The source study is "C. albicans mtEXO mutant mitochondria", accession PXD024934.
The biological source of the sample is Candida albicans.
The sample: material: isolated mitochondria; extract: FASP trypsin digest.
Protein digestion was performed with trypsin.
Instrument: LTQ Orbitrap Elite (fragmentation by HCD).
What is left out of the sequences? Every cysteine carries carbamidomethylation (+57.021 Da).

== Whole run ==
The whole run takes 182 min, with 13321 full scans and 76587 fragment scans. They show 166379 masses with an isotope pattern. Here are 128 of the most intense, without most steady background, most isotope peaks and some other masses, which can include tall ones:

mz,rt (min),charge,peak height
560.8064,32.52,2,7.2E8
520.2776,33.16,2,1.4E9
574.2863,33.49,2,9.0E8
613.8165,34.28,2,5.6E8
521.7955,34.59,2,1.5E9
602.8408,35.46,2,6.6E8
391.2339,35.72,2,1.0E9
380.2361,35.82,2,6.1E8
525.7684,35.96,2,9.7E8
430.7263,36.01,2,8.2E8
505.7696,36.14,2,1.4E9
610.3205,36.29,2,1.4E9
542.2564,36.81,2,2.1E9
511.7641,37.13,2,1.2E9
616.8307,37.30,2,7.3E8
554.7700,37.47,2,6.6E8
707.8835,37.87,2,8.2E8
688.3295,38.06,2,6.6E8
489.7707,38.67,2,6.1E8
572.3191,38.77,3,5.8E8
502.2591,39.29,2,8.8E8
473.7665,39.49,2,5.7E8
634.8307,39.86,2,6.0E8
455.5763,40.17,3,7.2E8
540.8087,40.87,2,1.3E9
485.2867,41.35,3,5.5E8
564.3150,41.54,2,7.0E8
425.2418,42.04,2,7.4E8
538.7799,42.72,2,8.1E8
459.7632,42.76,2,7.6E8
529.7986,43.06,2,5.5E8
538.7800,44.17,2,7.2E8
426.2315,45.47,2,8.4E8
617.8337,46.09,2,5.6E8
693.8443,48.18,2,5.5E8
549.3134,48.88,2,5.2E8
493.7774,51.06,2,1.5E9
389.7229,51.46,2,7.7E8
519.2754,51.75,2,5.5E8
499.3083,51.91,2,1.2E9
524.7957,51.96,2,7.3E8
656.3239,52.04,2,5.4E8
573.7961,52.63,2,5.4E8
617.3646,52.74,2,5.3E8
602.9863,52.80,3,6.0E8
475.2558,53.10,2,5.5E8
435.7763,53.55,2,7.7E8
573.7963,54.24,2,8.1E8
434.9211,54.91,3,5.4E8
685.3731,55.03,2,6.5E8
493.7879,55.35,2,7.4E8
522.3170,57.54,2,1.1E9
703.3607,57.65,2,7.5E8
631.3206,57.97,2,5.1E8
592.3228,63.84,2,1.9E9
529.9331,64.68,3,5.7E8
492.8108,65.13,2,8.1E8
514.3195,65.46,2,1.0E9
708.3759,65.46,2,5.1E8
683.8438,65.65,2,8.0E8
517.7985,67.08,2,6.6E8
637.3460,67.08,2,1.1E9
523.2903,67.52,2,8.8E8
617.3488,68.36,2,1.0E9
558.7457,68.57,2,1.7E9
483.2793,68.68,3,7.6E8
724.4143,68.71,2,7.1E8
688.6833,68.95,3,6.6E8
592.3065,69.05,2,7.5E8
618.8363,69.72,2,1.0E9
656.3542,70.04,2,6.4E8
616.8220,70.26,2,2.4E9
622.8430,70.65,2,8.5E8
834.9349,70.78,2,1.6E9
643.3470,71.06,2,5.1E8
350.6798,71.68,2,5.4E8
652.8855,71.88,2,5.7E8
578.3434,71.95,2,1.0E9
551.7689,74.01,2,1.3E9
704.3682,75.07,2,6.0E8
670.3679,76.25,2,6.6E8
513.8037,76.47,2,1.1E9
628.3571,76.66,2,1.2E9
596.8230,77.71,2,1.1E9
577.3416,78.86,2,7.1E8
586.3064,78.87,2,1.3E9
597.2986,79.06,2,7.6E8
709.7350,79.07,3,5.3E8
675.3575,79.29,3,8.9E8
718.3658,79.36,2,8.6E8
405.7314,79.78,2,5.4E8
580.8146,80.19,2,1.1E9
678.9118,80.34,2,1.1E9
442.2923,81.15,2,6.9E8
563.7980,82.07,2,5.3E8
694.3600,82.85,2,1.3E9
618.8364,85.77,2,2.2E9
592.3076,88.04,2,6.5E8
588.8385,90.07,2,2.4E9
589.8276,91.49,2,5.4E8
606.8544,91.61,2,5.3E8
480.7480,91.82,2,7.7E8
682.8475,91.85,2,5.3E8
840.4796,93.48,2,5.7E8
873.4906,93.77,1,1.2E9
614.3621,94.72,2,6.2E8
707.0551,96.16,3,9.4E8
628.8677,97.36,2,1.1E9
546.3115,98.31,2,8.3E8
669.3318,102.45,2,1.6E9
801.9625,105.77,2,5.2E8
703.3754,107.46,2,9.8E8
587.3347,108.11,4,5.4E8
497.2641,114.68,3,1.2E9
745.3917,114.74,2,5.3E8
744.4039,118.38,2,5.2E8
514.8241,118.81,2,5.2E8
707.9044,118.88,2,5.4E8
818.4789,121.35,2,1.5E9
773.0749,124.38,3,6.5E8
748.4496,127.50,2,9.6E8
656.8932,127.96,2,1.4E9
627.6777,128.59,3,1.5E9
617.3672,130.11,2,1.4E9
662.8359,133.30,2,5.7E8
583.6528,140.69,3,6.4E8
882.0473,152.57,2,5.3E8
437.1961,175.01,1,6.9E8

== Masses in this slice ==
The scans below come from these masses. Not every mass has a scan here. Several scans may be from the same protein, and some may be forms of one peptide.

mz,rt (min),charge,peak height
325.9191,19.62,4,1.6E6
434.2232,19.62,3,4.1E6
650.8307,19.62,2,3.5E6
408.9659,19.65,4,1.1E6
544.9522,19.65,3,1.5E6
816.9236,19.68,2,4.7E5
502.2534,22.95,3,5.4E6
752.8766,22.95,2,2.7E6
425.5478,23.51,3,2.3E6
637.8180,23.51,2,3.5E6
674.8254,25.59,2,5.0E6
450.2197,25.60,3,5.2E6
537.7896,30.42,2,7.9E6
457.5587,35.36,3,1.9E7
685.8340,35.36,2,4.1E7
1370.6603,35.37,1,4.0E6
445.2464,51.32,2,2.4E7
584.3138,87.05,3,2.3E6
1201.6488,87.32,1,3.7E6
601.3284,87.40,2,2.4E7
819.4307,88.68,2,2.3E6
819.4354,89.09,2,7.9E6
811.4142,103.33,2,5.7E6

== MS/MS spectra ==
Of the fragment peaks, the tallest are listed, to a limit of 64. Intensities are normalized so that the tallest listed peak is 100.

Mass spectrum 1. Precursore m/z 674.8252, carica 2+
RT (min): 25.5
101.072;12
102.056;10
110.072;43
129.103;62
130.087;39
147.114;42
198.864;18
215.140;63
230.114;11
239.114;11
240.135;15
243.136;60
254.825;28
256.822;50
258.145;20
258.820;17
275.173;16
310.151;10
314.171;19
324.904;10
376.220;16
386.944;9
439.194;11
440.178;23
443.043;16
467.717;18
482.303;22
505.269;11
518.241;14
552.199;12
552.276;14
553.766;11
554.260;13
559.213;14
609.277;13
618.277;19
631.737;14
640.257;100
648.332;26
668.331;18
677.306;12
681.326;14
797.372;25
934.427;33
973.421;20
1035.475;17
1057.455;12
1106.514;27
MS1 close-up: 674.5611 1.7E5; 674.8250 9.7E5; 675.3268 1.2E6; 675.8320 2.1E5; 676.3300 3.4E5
Call: LEATHEYETQK [0.99]
Source protein: Slk19p (KER1, Q5ADT0)
Matched peaks: 215.140 = a2 | 129.103 = y1-H2O | 243.136 = b2 | 110.072 = immonium H | 147.114 = y1 | 130.087 = y1-NH3 | 934.427 = y7 | 1106.514 = y9 | 797.372 = y6 | 258.145 = y2-NH3 | 973.421 = b8 | 314.171 = b3 | 618.277 = y10(2+) | 467.717 = y7(2+) | 668.331 = y5 | 1035.475 = y8 | 275.173 = y2 | 376.220 = y3 | 559.213 = HEYE internal | 552.276 = b5 | 518.241 = y8(2+) | 681.326 = b6 | 609.277 = y10-H2O(2+) | 101.072 = immonium Q | 553.766 = y9(2+) | 439.194 = EATH internal | 230.114 = TQ internal | 505.269 = y4 | 239.114 = TH internal | 310.151 = ATH internal | 102.056 = immonium E

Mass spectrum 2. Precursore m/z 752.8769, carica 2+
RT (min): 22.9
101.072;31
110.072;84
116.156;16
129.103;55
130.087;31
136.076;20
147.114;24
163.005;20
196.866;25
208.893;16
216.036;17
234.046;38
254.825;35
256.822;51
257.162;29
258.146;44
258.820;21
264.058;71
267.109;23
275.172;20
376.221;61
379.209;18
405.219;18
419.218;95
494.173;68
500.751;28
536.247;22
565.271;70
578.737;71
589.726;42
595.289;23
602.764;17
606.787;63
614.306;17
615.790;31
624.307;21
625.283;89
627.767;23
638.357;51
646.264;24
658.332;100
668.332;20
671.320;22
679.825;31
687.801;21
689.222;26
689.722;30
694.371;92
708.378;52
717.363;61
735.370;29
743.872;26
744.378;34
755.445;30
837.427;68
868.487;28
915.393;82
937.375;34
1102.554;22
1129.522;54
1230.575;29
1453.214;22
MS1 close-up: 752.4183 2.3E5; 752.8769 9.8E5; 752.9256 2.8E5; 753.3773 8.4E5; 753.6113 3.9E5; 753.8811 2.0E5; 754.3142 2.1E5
Compared with scan 1, this peptide measures about 156.10 Da heavier. Shared peaks include that scan's y1, y2, y3 and y5. Shifted by that mass: scan 1's b5 to 708.378 (b6 here), b6 to 837.427 (b7 here), b8 to 1129.522 (b9 here).
Call: RLEATHEYETQK [0.99]
Source protein: Slk19p (KER1, Q5ADT0)
Matched peaks: 419.218 = b7(2+) | 110.072 = immonium H | 565.271 = b9(2+) | 837.427 = b7 | 606.787 = b10-H2O(2+) | 376.221 = y3 | 129.103 = y1-H2O | 1129.522 = b9 | 708.378 = b6 | 258.146 = y2-NH3 | 744.378 = precursor-NH3(2+) | 615.790 = b10(2+) | 101.072 = immonium Q | 130.087 = y1-NH3 | 679.825 = b11(2+) | 257.162 = y2-H2O | 1230.575 = b10 | 500.751 = b8(2+) | 743.872 = precursor-H2O(2+) | 147.114 = y1 | 671.320 = b11-NH3(2+) | 668.332 = y5 | 275.172 = y2 | 136.076 = immonium Y

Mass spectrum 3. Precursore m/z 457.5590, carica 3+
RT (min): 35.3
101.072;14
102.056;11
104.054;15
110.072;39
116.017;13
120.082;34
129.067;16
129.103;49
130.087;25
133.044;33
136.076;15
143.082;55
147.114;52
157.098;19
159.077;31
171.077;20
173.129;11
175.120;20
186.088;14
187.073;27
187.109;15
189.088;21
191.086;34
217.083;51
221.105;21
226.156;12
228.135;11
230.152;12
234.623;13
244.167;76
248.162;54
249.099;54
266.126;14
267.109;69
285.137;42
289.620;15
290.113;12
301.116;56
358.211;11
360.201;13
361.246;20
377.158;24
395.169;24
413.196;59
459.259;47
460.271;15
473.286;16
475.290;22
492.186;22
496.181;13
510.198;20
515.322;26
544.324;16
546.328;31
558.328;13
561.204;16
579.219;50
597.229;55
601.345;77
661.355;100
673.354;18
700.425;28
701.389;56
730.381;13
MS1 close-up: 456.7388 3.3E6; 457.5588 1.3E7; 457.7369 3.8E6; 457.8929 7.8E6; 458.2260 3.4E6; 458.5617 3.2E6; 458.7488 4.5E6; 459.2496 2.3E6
Call: EHQDSIDANLTK [0.99]
Source protein: Slk19p (KER1, Q5ADT0)
Matched peaks: 661.355 = y6 | 267.109 = b2 | 301.116 = DAN internal | 597.229 = b5 | 249.099 = b2-H2O | 248.162 = y2 | 147.114 = y1 | 579.219 = b5-H2O | 129.103 = y1-H2O | 110.072 = immonium H | 546.328 = y5 | 130.087 = y1-NH3 | 377.158 = b3-H2O | 395.169 = b3 | 492.186 = b4-H2O | 475.290 = y4 | 361.246 = y3 | 510.198 = b4 | 101.072 = immonium Q | 230.152 = y2-H2O | 290.113 = b5-H2O(2+) | 102.056 = a1

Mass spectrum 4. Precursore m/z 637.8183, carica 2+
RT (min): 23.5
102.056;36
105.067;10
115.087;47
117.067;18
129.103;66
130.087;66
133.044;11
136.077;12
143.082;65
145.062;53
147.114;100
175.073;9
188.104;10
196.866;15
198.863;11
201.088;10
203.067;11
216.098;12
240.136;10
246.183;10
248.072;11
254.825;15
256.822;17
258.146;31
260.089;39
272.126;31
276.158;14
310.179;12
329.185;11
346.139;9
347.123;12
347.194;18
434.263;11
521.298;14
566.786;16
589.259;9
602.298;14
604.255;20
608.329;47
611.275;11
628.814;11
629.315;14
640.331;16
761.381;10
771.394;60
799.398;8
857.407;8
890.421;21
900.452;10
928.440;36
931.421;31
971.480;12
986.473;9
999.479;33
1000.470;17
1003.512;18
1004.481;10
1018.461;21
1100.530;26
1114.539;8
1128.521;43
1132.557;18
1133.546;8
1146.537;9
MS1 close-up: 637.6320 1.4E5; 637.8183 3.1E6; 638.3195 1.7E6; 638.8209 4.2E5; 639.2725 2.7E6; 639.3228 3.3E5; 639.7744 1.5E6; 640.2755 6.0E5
Call: AAELEREEAEK [0.99]
Source protein: Slk19p (KER1, Q5ADT0)
Matched peaks: 147.114 = y1 | 129.103 = y1-H2O | 130.087 = y1-NH3 | 143.082 = b2 | 115.087 = a2 | 1128.521 = b10 | 102.056 = immonium E | 928.440 = b8 | 999.479 = b9 | 258.146 = y2-H2O | 272.126 = b3 | 1100.530 = a10 | 890.421 = y7 | 347.194 = y3 | 1132.557 = y9 | 1003.512 = y8 | 566.786 = y9(2+) | 629.315 = precursor-H2O(2+) iso1 | 276.158 = y2 | 602.298 = y10(2+) | 971.480 = a9 | 329.185 = y3-H2O | 628.814 = precursor-H2O(2+) | 761.381 = y6 | 900.452 = a8 | 201.088 = AE internal | 986.473 = y8-NH3 | 799.398 = b7 | 1114.539 = y9-H2O

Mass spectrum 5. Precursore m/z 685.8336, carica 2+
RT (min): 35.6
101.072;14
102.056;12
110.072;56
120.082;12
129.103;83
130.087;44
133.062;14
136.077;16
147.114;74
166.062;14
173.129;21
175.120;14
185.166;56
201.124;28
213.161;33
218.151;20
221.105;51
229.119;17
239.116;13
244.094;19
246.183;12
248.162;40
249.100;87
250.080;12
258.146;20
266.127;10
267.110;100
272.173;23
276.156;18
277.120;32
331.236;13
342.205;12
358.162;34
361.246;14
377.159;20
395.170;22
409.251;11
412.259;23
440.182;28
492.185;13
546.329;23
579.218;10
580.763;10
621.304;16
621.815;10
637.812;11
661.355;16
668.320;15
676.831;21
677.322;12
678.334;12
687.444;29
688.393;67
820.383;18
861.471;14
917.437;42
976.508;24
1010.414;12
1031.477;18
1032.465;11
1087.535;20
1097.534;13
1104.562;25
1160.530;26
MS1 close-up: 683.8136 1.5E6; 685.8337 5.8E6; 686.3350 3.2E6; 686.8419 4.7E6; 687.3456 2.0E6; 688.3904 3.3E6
Same neutral mass as scan 3, in a different charge state and at about the same time. Shared peaks include scan 3's b2, b3, y1, y2, y3, y5 and y6.
Call: EHQDSIDANLTK [0.99]
Source protein: Slk19p (KER1, Q5ADT0)
Matched peaks: 267.110 = b2 | 249.100 = b2-H2O | 129.103 = y1-H2O | 147.114 = y1 | 110.072 = immonium H | 130.087 = y1-NH3 | 248.162 = y2 | 201.124 = SI internal | 440.182 = b8-NH3(2+) | 1104.562 = y10 | 976.508 = y9 | 546.329 = y5 | 395.170 = b3 | 676.831 = precursor-H2O(2+) | 173.129 = SI-CO internal | 377.159 = b3-H2O | 1087.535 = y10-NH3 | 244.094 = QD internal | 229.119 = ID internal | 661.355 = y6 | 361.246 = y3 | 861.471 = y8 | 101.072 = immonium Q | 239.116 = a2 | 492.185 = b4-H2O | 1010.414 = b9 | 677.322 = precursor-NH3(2+) | 102.056 = a1 | 266.127 = HQ internal | 579.218 = b5-H2O

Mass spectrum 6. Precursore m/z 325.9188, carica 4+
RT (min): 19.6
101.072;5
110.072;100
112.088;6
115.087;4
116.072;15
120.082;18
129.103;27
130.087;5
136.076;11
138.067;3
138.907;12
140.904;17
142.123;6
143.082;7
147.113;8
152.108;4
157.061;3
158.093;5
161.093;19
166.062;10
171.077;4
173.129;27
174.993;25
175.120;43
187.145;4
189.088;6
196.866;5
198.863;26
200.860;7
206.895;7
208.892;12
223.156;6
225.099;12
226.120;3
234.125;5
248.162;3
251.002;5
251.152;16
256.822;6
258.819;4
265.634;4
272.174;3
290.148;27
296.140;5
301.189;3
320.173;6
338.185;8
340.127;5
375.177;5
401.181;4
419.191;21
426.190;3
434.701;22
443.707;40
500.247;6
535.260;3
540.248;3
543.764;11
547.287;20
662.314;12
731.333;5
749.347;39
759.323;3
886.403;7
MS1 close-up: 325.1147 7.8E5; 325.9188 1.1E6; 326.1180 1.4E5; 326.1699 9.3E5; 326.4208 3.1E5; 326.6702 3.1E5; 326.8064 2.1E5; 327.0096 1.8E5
Call: LTSLHSDKEDR [0.99]
Source protein: Slk19p (KER1, Q5ADT0)
Matched peaks: 110.072 = immonium H | 175.120 = y1 | 443.707 = y7(2+) | 749.347 = y6 | 290.148 = y2 | 434.701 = y7-H2O(2+) | 419.191 = y3 | 547.287 = y4 | 161.093 = TS-CO internal | 251.152 = LH internal | 662.314 = y5 | 225.099 = HS internal | 543.764 = y9(2+) | 338.185 = SLH internal | 886.403 = y7 | 189.088 = TS internal | 500.247 = y8(2+) | 320.173 = SLH-H2O internal | 223.156 = LH-CO internal | 112.088 = immonium R-NH3 | 731.333 = y6-H2O | 375.177 = y6(2+) | 296.140 = y7(3+) | 340.127 = HSD internal | 158.093 = y1-NH3 | 171.077 = TS-H2O internal | 265.634 = y4-NH3(2+) | 187.145 = a2 | 401.181 = y3-H2O

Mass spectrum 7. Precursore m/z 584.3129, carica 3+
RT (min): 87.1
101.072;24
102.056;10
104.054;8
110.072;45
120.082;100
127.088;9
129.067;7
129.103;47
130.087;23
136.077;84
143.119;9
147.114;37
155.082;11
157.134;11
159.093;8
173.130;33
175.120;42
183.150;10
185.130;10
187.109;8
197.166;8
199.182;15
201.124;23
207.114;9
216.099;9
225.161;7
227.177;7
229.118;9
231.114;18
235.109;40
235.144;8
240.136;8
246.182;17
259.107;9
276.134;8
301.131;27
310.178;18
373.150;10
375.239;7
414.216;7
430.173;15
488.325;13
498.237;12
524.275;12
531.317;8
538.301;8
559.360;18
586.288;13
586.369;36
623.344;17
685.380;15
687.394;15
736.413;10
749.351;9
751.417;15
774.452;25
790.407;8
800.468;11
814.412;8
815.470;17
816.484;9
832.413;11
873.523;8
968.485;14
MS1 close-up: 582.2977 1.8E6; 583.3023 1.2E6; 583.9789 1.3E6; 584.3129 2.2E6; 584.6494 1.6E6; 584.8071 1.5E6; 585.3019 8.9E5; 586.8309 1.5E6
Call: KNDVEYQVSQAILSR with an M+1 precursor [0.95]
Source protein: Slk19p (KER1, Q5ADT0)
Matched peaks: 136.077 = immonium Y | 175.120 = y1 | 774.452 = y7 | 101.072 = immonium Q | 559.360 = y5 | 488.325 = y4 | 586.288 = b5 | 102.056 = immonium E | 749.351 = b6 | 873.523 = y8 | 375.239 = y3

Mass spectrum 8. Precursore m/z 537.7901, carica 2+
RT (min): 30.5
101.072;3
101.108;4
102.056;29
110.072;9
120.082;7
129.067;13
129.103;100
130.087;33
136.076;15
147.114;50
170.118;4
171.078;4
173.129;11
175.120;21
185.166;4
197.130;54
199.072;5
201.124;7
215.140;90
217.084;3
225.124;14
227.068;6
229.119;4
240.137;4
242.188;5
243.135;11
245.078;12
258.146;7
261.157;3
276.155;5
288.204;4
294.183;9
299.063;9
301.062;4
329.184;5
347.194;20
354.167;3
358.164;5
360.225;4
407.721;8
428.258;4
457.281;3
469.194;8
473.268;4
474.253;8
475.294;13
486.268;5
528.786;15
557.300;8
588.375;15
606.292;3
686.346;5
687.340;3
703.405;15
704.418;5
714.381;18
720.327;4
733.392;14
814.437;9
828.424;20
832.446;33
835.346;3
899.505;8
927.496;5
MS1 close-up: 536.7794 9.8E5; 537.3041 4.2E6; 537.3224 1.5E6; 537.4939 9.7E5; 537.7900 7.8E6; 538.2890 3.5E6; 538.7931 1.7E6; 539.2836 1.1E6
Call: EIEDLKAEK [0.99]
Source protein: Slk19p (KER1, Q5ADT0)
Matched peaks: 129.103 = y1-H2O | 215.140 = a2 | 147.114 = y1 | 130.087 = y1-NH3 | 832.446 = y7 | 102.056 = a1 | 347.194 = y3 | 703.405 = y6 | 588.375 = y5 | 528.786 = precursor-H2O(2+) | 225.124 = b2-H2O | 475.294 = y4 | 245.078 = ED internal | 243.135 = b2 | 814.437 = y7-H2O | 407.721 = y7-H2O(2+) | 469.194 = b4-H2O | 258.146 = y2-H2O | 201.124 = DL-CO internal | 227.068 = ED-H2O internal | 276.155 = y2 | 242.188 = LK internal | 358.164 = IED internal | 329.184 = y3-H2O | 229.119 = DL internal | 101.108 = immonium K | 473.268 = y8(2+) | 354.167 = b3-H2O | 217.084 = ED-CO internal | 457.281 = y4-H2O
Probable second peptide in the scan: LRSEIDNVK (2+), giving 360.225 = y3 | 486.268 = b4 | 714.381 = b6 | 828.424 = b7 | 927.496 = b8

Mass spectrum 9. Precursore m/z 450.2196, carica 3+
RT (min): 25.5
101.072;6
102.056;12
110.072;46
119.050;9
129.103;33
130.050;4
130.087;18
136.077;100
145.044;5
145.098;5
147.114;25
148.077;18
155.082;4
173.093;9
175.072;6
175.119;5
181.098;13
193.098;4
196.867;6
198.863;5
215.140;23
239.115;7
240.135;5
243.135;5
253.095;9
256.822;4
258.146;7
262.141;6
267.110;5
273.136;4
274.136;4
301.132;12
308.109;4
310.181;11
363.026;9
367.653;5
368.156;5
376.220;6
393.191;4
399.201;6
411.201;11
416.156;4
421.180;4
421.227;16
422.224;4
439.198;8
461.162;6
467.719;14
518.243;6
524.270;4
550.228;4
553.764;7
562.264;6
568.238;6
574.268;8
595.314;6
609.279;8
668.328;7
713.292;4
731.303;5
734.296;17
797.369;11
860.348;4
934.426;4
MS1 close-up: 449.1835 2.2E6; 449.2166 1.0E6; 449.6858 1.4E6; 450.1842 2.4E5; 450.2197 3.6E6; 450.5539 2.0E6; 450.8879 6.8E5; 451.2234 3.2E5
Same neutral mass as scan 1, in a different charge state and at about the same time. Recurring here: scan 1's y1, y3, y5, y6, y7, y7(2+), y8(2+) and y9(2+).
Call: LEATHEYETQK [0.99]
Source protein: Slk19p (KER1, Q5ADT0)
Matched peaks: 136.077 = immonium Y | 110.072 = immonium H | 129.103 = y1-H2O | 147.114 = y1 | 215.140 = a2 | 130.087 = y1-NH3 | 467.719 = y7(2+) | 102.056 = immonium E | 797.369 = y6 | 173.093 = AT internal | 609.279 = y10-H2O(2+) | 439.198 = EATH internal | 258.146 = y2-NH3 | 239.115 = TH internal | 668.328 = y5 | 553.764 = y9(2+) | 101.072 = immonium Q | 376.220 = y3 | 518.243 = y8(2+) | 243.135 = b2 | 368.156 = THE internal | 145.098 = AT-CO internal | 267.110 = HE internal | 934.426 = y7 | 155.082 = AT-H2O internal

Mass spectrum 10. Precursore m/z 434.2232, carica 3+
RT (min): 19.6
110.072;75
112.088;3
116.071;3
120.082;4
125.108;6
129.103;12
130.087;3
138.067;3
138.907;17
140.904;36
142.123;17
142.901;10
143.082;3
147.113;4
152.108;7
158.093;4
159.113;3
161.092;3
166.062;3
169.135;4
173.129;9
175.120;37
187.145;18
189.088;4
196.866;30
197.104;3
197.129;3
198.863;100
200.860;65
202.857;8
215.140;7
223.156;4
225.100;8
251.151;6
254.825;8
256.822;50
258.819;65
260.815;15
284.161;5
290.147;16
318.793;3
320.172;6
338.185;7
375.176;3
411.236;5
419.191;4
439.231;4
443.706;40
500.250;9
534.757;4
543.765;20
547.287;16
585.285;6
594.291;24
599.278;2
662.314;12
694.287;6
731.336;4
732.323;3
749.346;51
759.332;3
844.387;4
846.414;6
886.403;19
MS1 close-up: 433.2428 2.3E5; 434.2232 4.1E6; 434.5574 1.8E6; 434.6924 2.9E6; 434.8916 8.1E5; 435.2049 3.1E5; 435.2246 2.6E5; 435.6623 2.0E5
Same neutral mass as scan 6, in a different charge state and at about the same time. Recurring here: that scan's y4, y5, y6, y6(2+), y7, y7(2+), y8(2+) and y9(2+).
Call: LTSLHSDKEDR [0.99]
Source protein: Slk19p (KER1, Q5ADT0)
Matched peaks: 110.072 = immonium H | 749.346 = y6 | 443.706 = y7(2+) | 175.120 = y1 | 594.291 = y10(2+) | 543.765 = y9(2+) | 886.403 = y7 | 187.145 = a2 | 547.287 = y4 | 290.147 = y2 | 662.314 = y5 | 500.250 = y8(2+) | 225.100 = HS internal | 215.140 = b2 | 338.185 = SLH internal | 320.172 = SLH-H2O internal | 585.285 = y10-H2O(2+) | 251.151 = LH internal | 284.161 = b3-H2O | 189.088 = TS internal | 158.093 = y1-NH3 | 731.336 = y6-H2O | 534.757 = y9-H2O(2+) | 419.191 = y3 | 439.231 = TSLH internal | 223.156 = LH-CO internal | 197.129 = b2-H2O | 732.323 = y6-NH3 | 161.092 = TS-CO internal | 112.088 = immonium R-NH3 | 197.104 = HS-CO internal | 375.176 = y6(2+)

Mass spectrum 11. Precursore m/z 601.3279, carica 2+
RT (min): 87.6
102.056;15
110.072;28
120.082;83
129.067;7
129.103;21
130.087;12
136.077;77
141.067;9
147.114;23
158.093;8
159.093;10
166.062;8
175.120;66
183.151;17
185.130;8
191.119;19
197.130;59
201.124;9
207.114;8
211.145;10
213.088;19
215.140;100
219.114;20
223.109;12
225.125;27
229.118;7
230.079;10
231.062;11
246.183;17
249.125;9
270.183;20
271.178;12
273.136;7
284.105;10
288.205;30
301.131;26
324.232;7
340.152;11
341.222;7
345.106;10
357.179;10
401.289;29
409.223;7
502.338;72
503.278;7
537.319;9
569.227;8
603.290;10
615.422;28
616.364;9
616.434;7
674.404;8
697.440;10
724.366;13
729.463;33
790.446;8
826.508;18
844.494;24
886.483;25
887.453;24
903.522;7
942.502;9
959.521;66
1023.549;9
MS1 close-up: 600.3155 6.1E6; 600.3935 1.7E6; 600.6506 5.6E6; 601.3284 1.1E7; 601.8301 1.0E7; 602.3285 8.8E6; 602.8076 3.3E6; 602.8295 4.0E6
Call: ELDDNLTIIR [0.99]
Source protein: Slk19p (KER1, Q5ADT0)
Matched peaks: 215.140 = a2 | 502.338 = y4 | 175.120 = y1 | 959.521 = y8 | 729.463 = y6 | 288.205 = y2 | 401.289 = y3 | 615.422 = y5 | 225.125 = b2-H2O | 844.494 = y7 | 102.056 = a1 | 271.178 = y2-NH3 | 231.062 = DD internal | 340.152 = b3-H2O | 345.106 = DDN internal | 230.079 = DN internal | 942.502 = y8-NH3 | 201.124 = LD-CO internal | 158.093 = y1-NH3 | 569.227 = b5-H2O | 229.118 = LD internal

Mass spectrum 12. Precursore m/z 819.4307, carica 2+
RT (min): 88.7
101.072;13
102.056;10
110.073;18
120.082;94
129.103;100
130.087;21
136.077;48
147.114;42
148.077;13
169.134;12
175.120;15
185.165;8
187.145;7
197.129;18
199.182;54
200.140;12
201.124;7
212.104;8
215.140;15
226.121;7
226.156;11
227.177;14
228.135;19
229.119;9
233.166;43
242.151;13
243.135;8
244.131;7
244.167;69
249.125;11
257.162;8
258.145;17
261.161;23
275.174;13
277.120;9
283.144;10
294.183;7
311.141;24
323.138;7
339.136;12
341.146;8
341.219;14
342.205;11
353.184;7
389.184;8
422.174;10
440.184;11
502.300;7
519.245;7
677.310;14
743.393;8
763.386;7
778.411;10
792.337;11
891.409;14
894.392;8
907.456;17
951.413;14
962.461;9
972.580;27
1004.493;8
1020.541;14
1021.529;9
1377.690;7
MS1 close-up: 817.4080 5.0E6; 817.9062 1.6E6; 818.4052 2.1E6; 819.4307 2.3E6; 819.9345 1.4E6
Call: LFNDKLEFENLQK [0.99]
Source protein: Slk19p (KER1, Q5ADT0)
Matched peaks: 129.103 = y1-H2O | 120.082 = immonium F | 233.166 = a2 | 147.114 = y1 | 261.161 = b2 | 130.087 = y1-NH3 | 907.456 = y7 | 258.145 = y2-NH3 | 1020.541 = y8 | 275.174 = y2 | 101.072 = immonium Q | 778.411 = y6 | 102.056 = immonium E | 257.162 = y2-H2O | 502.300 = y4 | 519.245 = LEFE internal

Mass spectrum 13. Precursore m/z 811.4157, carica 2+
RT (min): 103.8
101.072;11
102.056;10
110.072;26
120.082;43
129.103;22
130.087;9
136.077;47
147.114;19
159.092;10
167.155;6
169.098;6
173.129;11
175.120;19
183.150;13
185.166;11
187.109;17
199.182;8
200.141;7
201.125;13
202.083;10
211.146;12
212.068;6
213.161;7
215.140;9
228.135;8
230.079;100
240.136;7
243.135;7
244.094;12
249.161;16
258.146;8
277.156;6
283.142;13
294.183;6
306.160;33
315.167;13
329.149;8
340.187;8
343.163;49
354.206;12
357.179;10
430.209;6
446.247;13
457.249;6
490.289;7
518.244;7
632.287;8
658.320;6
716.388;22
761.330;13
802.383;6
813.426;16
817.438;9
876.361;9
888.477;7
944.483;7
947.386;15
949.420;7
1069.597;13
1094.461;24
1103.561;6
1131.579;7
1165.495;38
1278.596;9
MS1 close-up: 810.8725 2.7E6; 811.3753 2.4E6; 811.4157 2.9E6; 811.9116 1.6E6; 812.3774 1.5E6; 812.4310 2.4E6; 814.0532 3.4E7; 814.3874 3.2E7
Call: NDVEYQVSQAILSR [0.60]
Source protein: Slk19p (KER1, Q5ADT0), if the peptide is right
Matched peaks: 230.079 = b2 | 136.077 = immonium Y | 175.120 = y1 | 315.167 = QVS internal | 101.072 = immonium Q | 102.056 = immonium E | 202.083 = a2 | 329.149 = b3 | 212.068 = b2-H2O
Probable second peptide in the scan: DNLIAFADENPDMR (2+), giving 306.160 = y2 | 343.163 = b3 | 761.330 = y6 | 947.386 = y8 | 1094.461 = y9 | 1165.495 = y10

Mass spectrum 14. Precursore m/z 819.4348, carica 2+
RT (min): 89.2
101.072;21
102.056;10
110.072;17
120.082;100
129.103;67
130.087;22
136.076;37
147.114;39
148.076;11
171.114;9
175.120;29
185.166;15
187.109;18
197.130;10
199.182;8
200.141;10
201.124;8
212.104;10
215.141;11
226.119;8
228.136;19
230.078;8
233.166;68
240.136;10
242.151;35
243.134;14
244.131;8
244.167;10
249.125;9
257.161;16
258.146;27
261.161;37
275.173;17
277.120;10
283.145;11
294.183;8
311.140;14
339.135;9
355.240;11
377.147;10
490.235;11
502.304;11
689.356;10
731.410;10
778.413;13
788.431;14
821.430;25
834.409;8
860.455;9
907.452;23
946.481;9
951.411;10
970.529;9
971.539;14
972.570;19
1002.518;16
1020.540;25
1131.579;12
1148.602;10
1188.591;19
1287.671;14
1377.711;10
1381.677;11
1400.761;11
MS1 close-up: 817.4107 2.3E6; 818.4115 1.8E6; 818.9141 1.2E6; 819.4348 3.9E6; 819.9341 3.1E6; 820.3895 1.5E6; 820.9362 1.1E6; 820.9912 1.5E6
The same precursor as scan 12. The peaks in common include that scan's b2, y1, y2, y4, y6, y7 and y8.
Call: LFNDKLEFENLQK [0.99]
Source protein: Slk19p (KER1, Q5ADT0)
Matched peaks: 120.082 = immonium F | 233.166 = a2 | 129.103 = y1-H2O | 147.114 = y1 | 261.161 = b2 | 258.146 = y2-NH3 | 1020.540 = y8 | 907.452 = y7 | 130.087 = y1-NH3 | 101.072 = immonium Q | 275.173 = y2 | 257.161 = y2-H2O | 778.413 = y6 | 490.235 = b4 | 502.304 = y4 | 377.147 = FND internal | 1377.711 = y11 | 689.356 = y11(2+) | 731.410 = b6 | 102.056 = immonium E | 860.455 = b7

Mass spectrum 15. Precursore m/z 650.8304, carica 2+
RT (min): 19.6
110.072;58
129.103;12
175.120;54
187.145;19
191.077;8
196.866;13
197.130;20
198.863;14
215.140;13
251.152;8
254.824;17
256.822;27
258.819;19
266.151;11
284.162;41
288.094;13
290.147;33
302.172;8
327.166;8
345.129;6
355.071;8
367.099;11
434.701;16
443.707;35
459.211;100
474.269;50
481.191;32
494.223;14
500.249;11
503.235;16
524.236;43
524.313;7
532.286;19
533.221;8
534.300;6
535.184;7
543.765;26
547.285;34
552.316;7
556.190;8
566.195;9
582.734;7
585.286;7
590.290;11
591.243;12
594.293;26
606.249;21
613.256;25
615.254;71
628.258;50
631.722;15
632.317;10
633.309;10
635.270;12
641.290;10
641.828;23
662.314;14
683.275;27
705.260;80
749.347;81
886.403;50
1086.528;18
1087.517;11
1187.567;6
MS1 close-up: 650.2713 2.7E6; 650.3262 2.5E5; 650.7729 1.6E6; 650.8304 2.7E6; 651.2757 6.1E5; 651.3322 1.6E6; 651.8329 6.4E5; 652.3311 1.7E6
Same neutral mass as scan 6, in a different charge state and at about the same time. The peaks in common include that scan's y2, y4, y5, y6, y7, y7(2+), y8(2+) and y9(2+).
Call: LTSLHSDKEDR [0.99]
Source protein: Slk19p (KER1, Q5ADT0)
Matched peaks: 749.347 = y6 | 110.072 = immonium H | 175.120 = y1 | 886.403 = y7 | 284.162 = b3-H2O | 443.707 = y7(2+) | 547.285 = y4 | 290.147 = y2 | 594.293 = y10(2+) | 543.765 = y9(2+) | 641.828 = precursor-H2O(2+) | 197.130 = b2-H2O | 187.145 = a2 | 1086.528 = y9 | 434.701 = y7-H2O(2+) | 662.314 = y5 | 215.140 = b2 | 500.249 = y8(2+) | 251.152 = LH internal | 302.172 = b3 | 585.286 = y10-H2O(2+) | 552.316 = b5 | 534.300 = b5-H2O | 1187.567 = y10

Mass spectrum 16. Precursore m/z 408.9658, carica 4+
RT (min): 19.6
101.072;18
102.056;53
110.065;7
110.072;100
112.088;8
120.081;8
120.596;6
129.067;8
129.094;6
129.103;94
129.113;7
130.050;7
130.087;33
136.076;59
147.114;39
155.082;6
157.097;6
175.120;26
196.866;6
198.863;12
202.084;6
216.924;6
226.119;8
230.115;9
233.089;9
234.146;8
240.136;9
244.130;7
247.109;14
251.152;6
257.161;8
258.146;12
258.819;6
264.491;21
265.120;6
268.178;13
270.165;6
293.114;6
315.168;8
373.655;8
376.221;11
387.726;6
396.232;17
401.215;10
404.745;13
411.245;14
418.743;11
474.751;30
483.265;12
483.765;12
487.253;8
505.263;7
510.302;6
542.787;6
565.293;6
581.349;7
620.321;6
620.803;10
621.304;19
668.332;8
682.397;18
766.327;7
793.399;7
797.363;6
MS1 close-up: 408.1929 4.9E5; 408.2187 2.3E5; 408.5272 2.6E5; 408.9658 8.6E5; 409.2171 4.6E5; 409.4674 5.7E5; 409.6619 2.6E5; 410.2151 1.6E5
Against scan 2, this peptide measures about 128.09 Da heavier. Shared peaks include that scan's y1, y3 and y5. Shifted by that mass, divided by the ion's charge: that scan's b7(2+) to 483.265 (b8(2+) here).
Call: KRLEATHEYETQK [0.90]
Source protein: Slk19p (KER1, Q5ADT0)
Matched peaks: 110.072 = immonium H | 129.103 = y1-H2O | 136.076 = immonium Y | 102.056 = immonium E | 147.114 = y1 | 130.087 = y1-NH3 | 474.751 = b8-NH3(2+) | 101.072 = immonium Q | 682.397 = b6-NH3 | 268.178 = b2-NH3 | 258.146 = y2-NH3 | 483.265 = b8(2+) | 483.765 = b8(2+) iso1 | 376.221 = y3 | 418.743 = b7(2+) | 620.803 = b10-NH3(2+) | 230.115 = TQ internal | 668.332 = y5 | 487.253 = y4-H2O | 257.161 = y2-H2O | 112.088 = immonium R-NH3 | 129.113 = immonium R | 505.263 = y4 | 581.349 = b5-NH3 | 244.130 = y4-H2O(2+) | 265.120 = EY-CO internal | 293.114 = EY internal | 510.302 = b4-NH3

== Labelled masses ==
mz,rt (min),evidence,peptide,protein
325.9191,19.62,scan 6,LTSLHSDKEDR,KER1
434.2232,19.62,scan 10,LTSLHSDKEDR,KER1
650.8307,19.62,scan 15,LTSLHSDKEDR,KER1
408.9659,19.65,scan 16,KRLEATHEYETQK,KER1
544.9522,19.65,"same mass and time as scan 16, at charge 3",KRLEATHEYETQK,KER1
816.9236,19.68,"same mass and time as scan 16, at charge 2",KRLEATHEYETQK,KER1
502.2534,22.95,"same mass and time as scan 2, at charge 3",RLEATHEYETQK,KER1
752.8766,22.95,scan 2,RLEATHEYETQK,KER1
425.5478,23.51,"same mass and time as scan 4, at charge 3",AAELEREEAEK,KER1
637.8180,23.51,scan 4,AAELEREEAEK,KER1
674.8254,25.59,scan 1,LEATHEYETQK,KER1
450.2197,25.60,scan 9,LEATHEYETQK,KER1
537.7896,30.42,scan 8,EIEDLKAEK,KER1
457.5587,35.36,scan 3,EHQDSIDANLTK,KER1
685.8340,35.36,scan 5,EHQDSIDANLTK,KER1
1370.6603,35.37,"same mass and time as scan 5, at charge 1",EHQDSIDANLTK,KER1
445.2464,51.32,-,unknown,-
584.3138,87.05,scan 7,KNDVEYQVSQAILSR with an M+1 precursor,KER1
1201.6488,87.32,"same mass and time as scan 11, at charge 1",ELDDNLTIIR,KER1
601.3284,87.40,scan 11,ELDDNLTIIR,KER1
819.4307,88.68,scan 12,LFNDKLEFENLQK,KER1
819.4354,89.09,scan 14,LFNDKLEFENLQK,KER1
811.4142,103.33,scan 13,NDVEYQVSQAILSR (uncertain),"KER1, if the peptide is right"

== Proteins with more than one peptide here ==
- Scans 1, 2, 3, 4, 5, 6, 7, 8, 9, 10, 11, 12, 14, 15 and 16: 10 peptides of Slk19p (KER1, Q5ADT0). These scans cover residues 497-508, 511-520, 551-561, 593-605, 682-696, 731-739, 742-752 and 774-786 of its 1197 residues. Scan 13 may belong here too.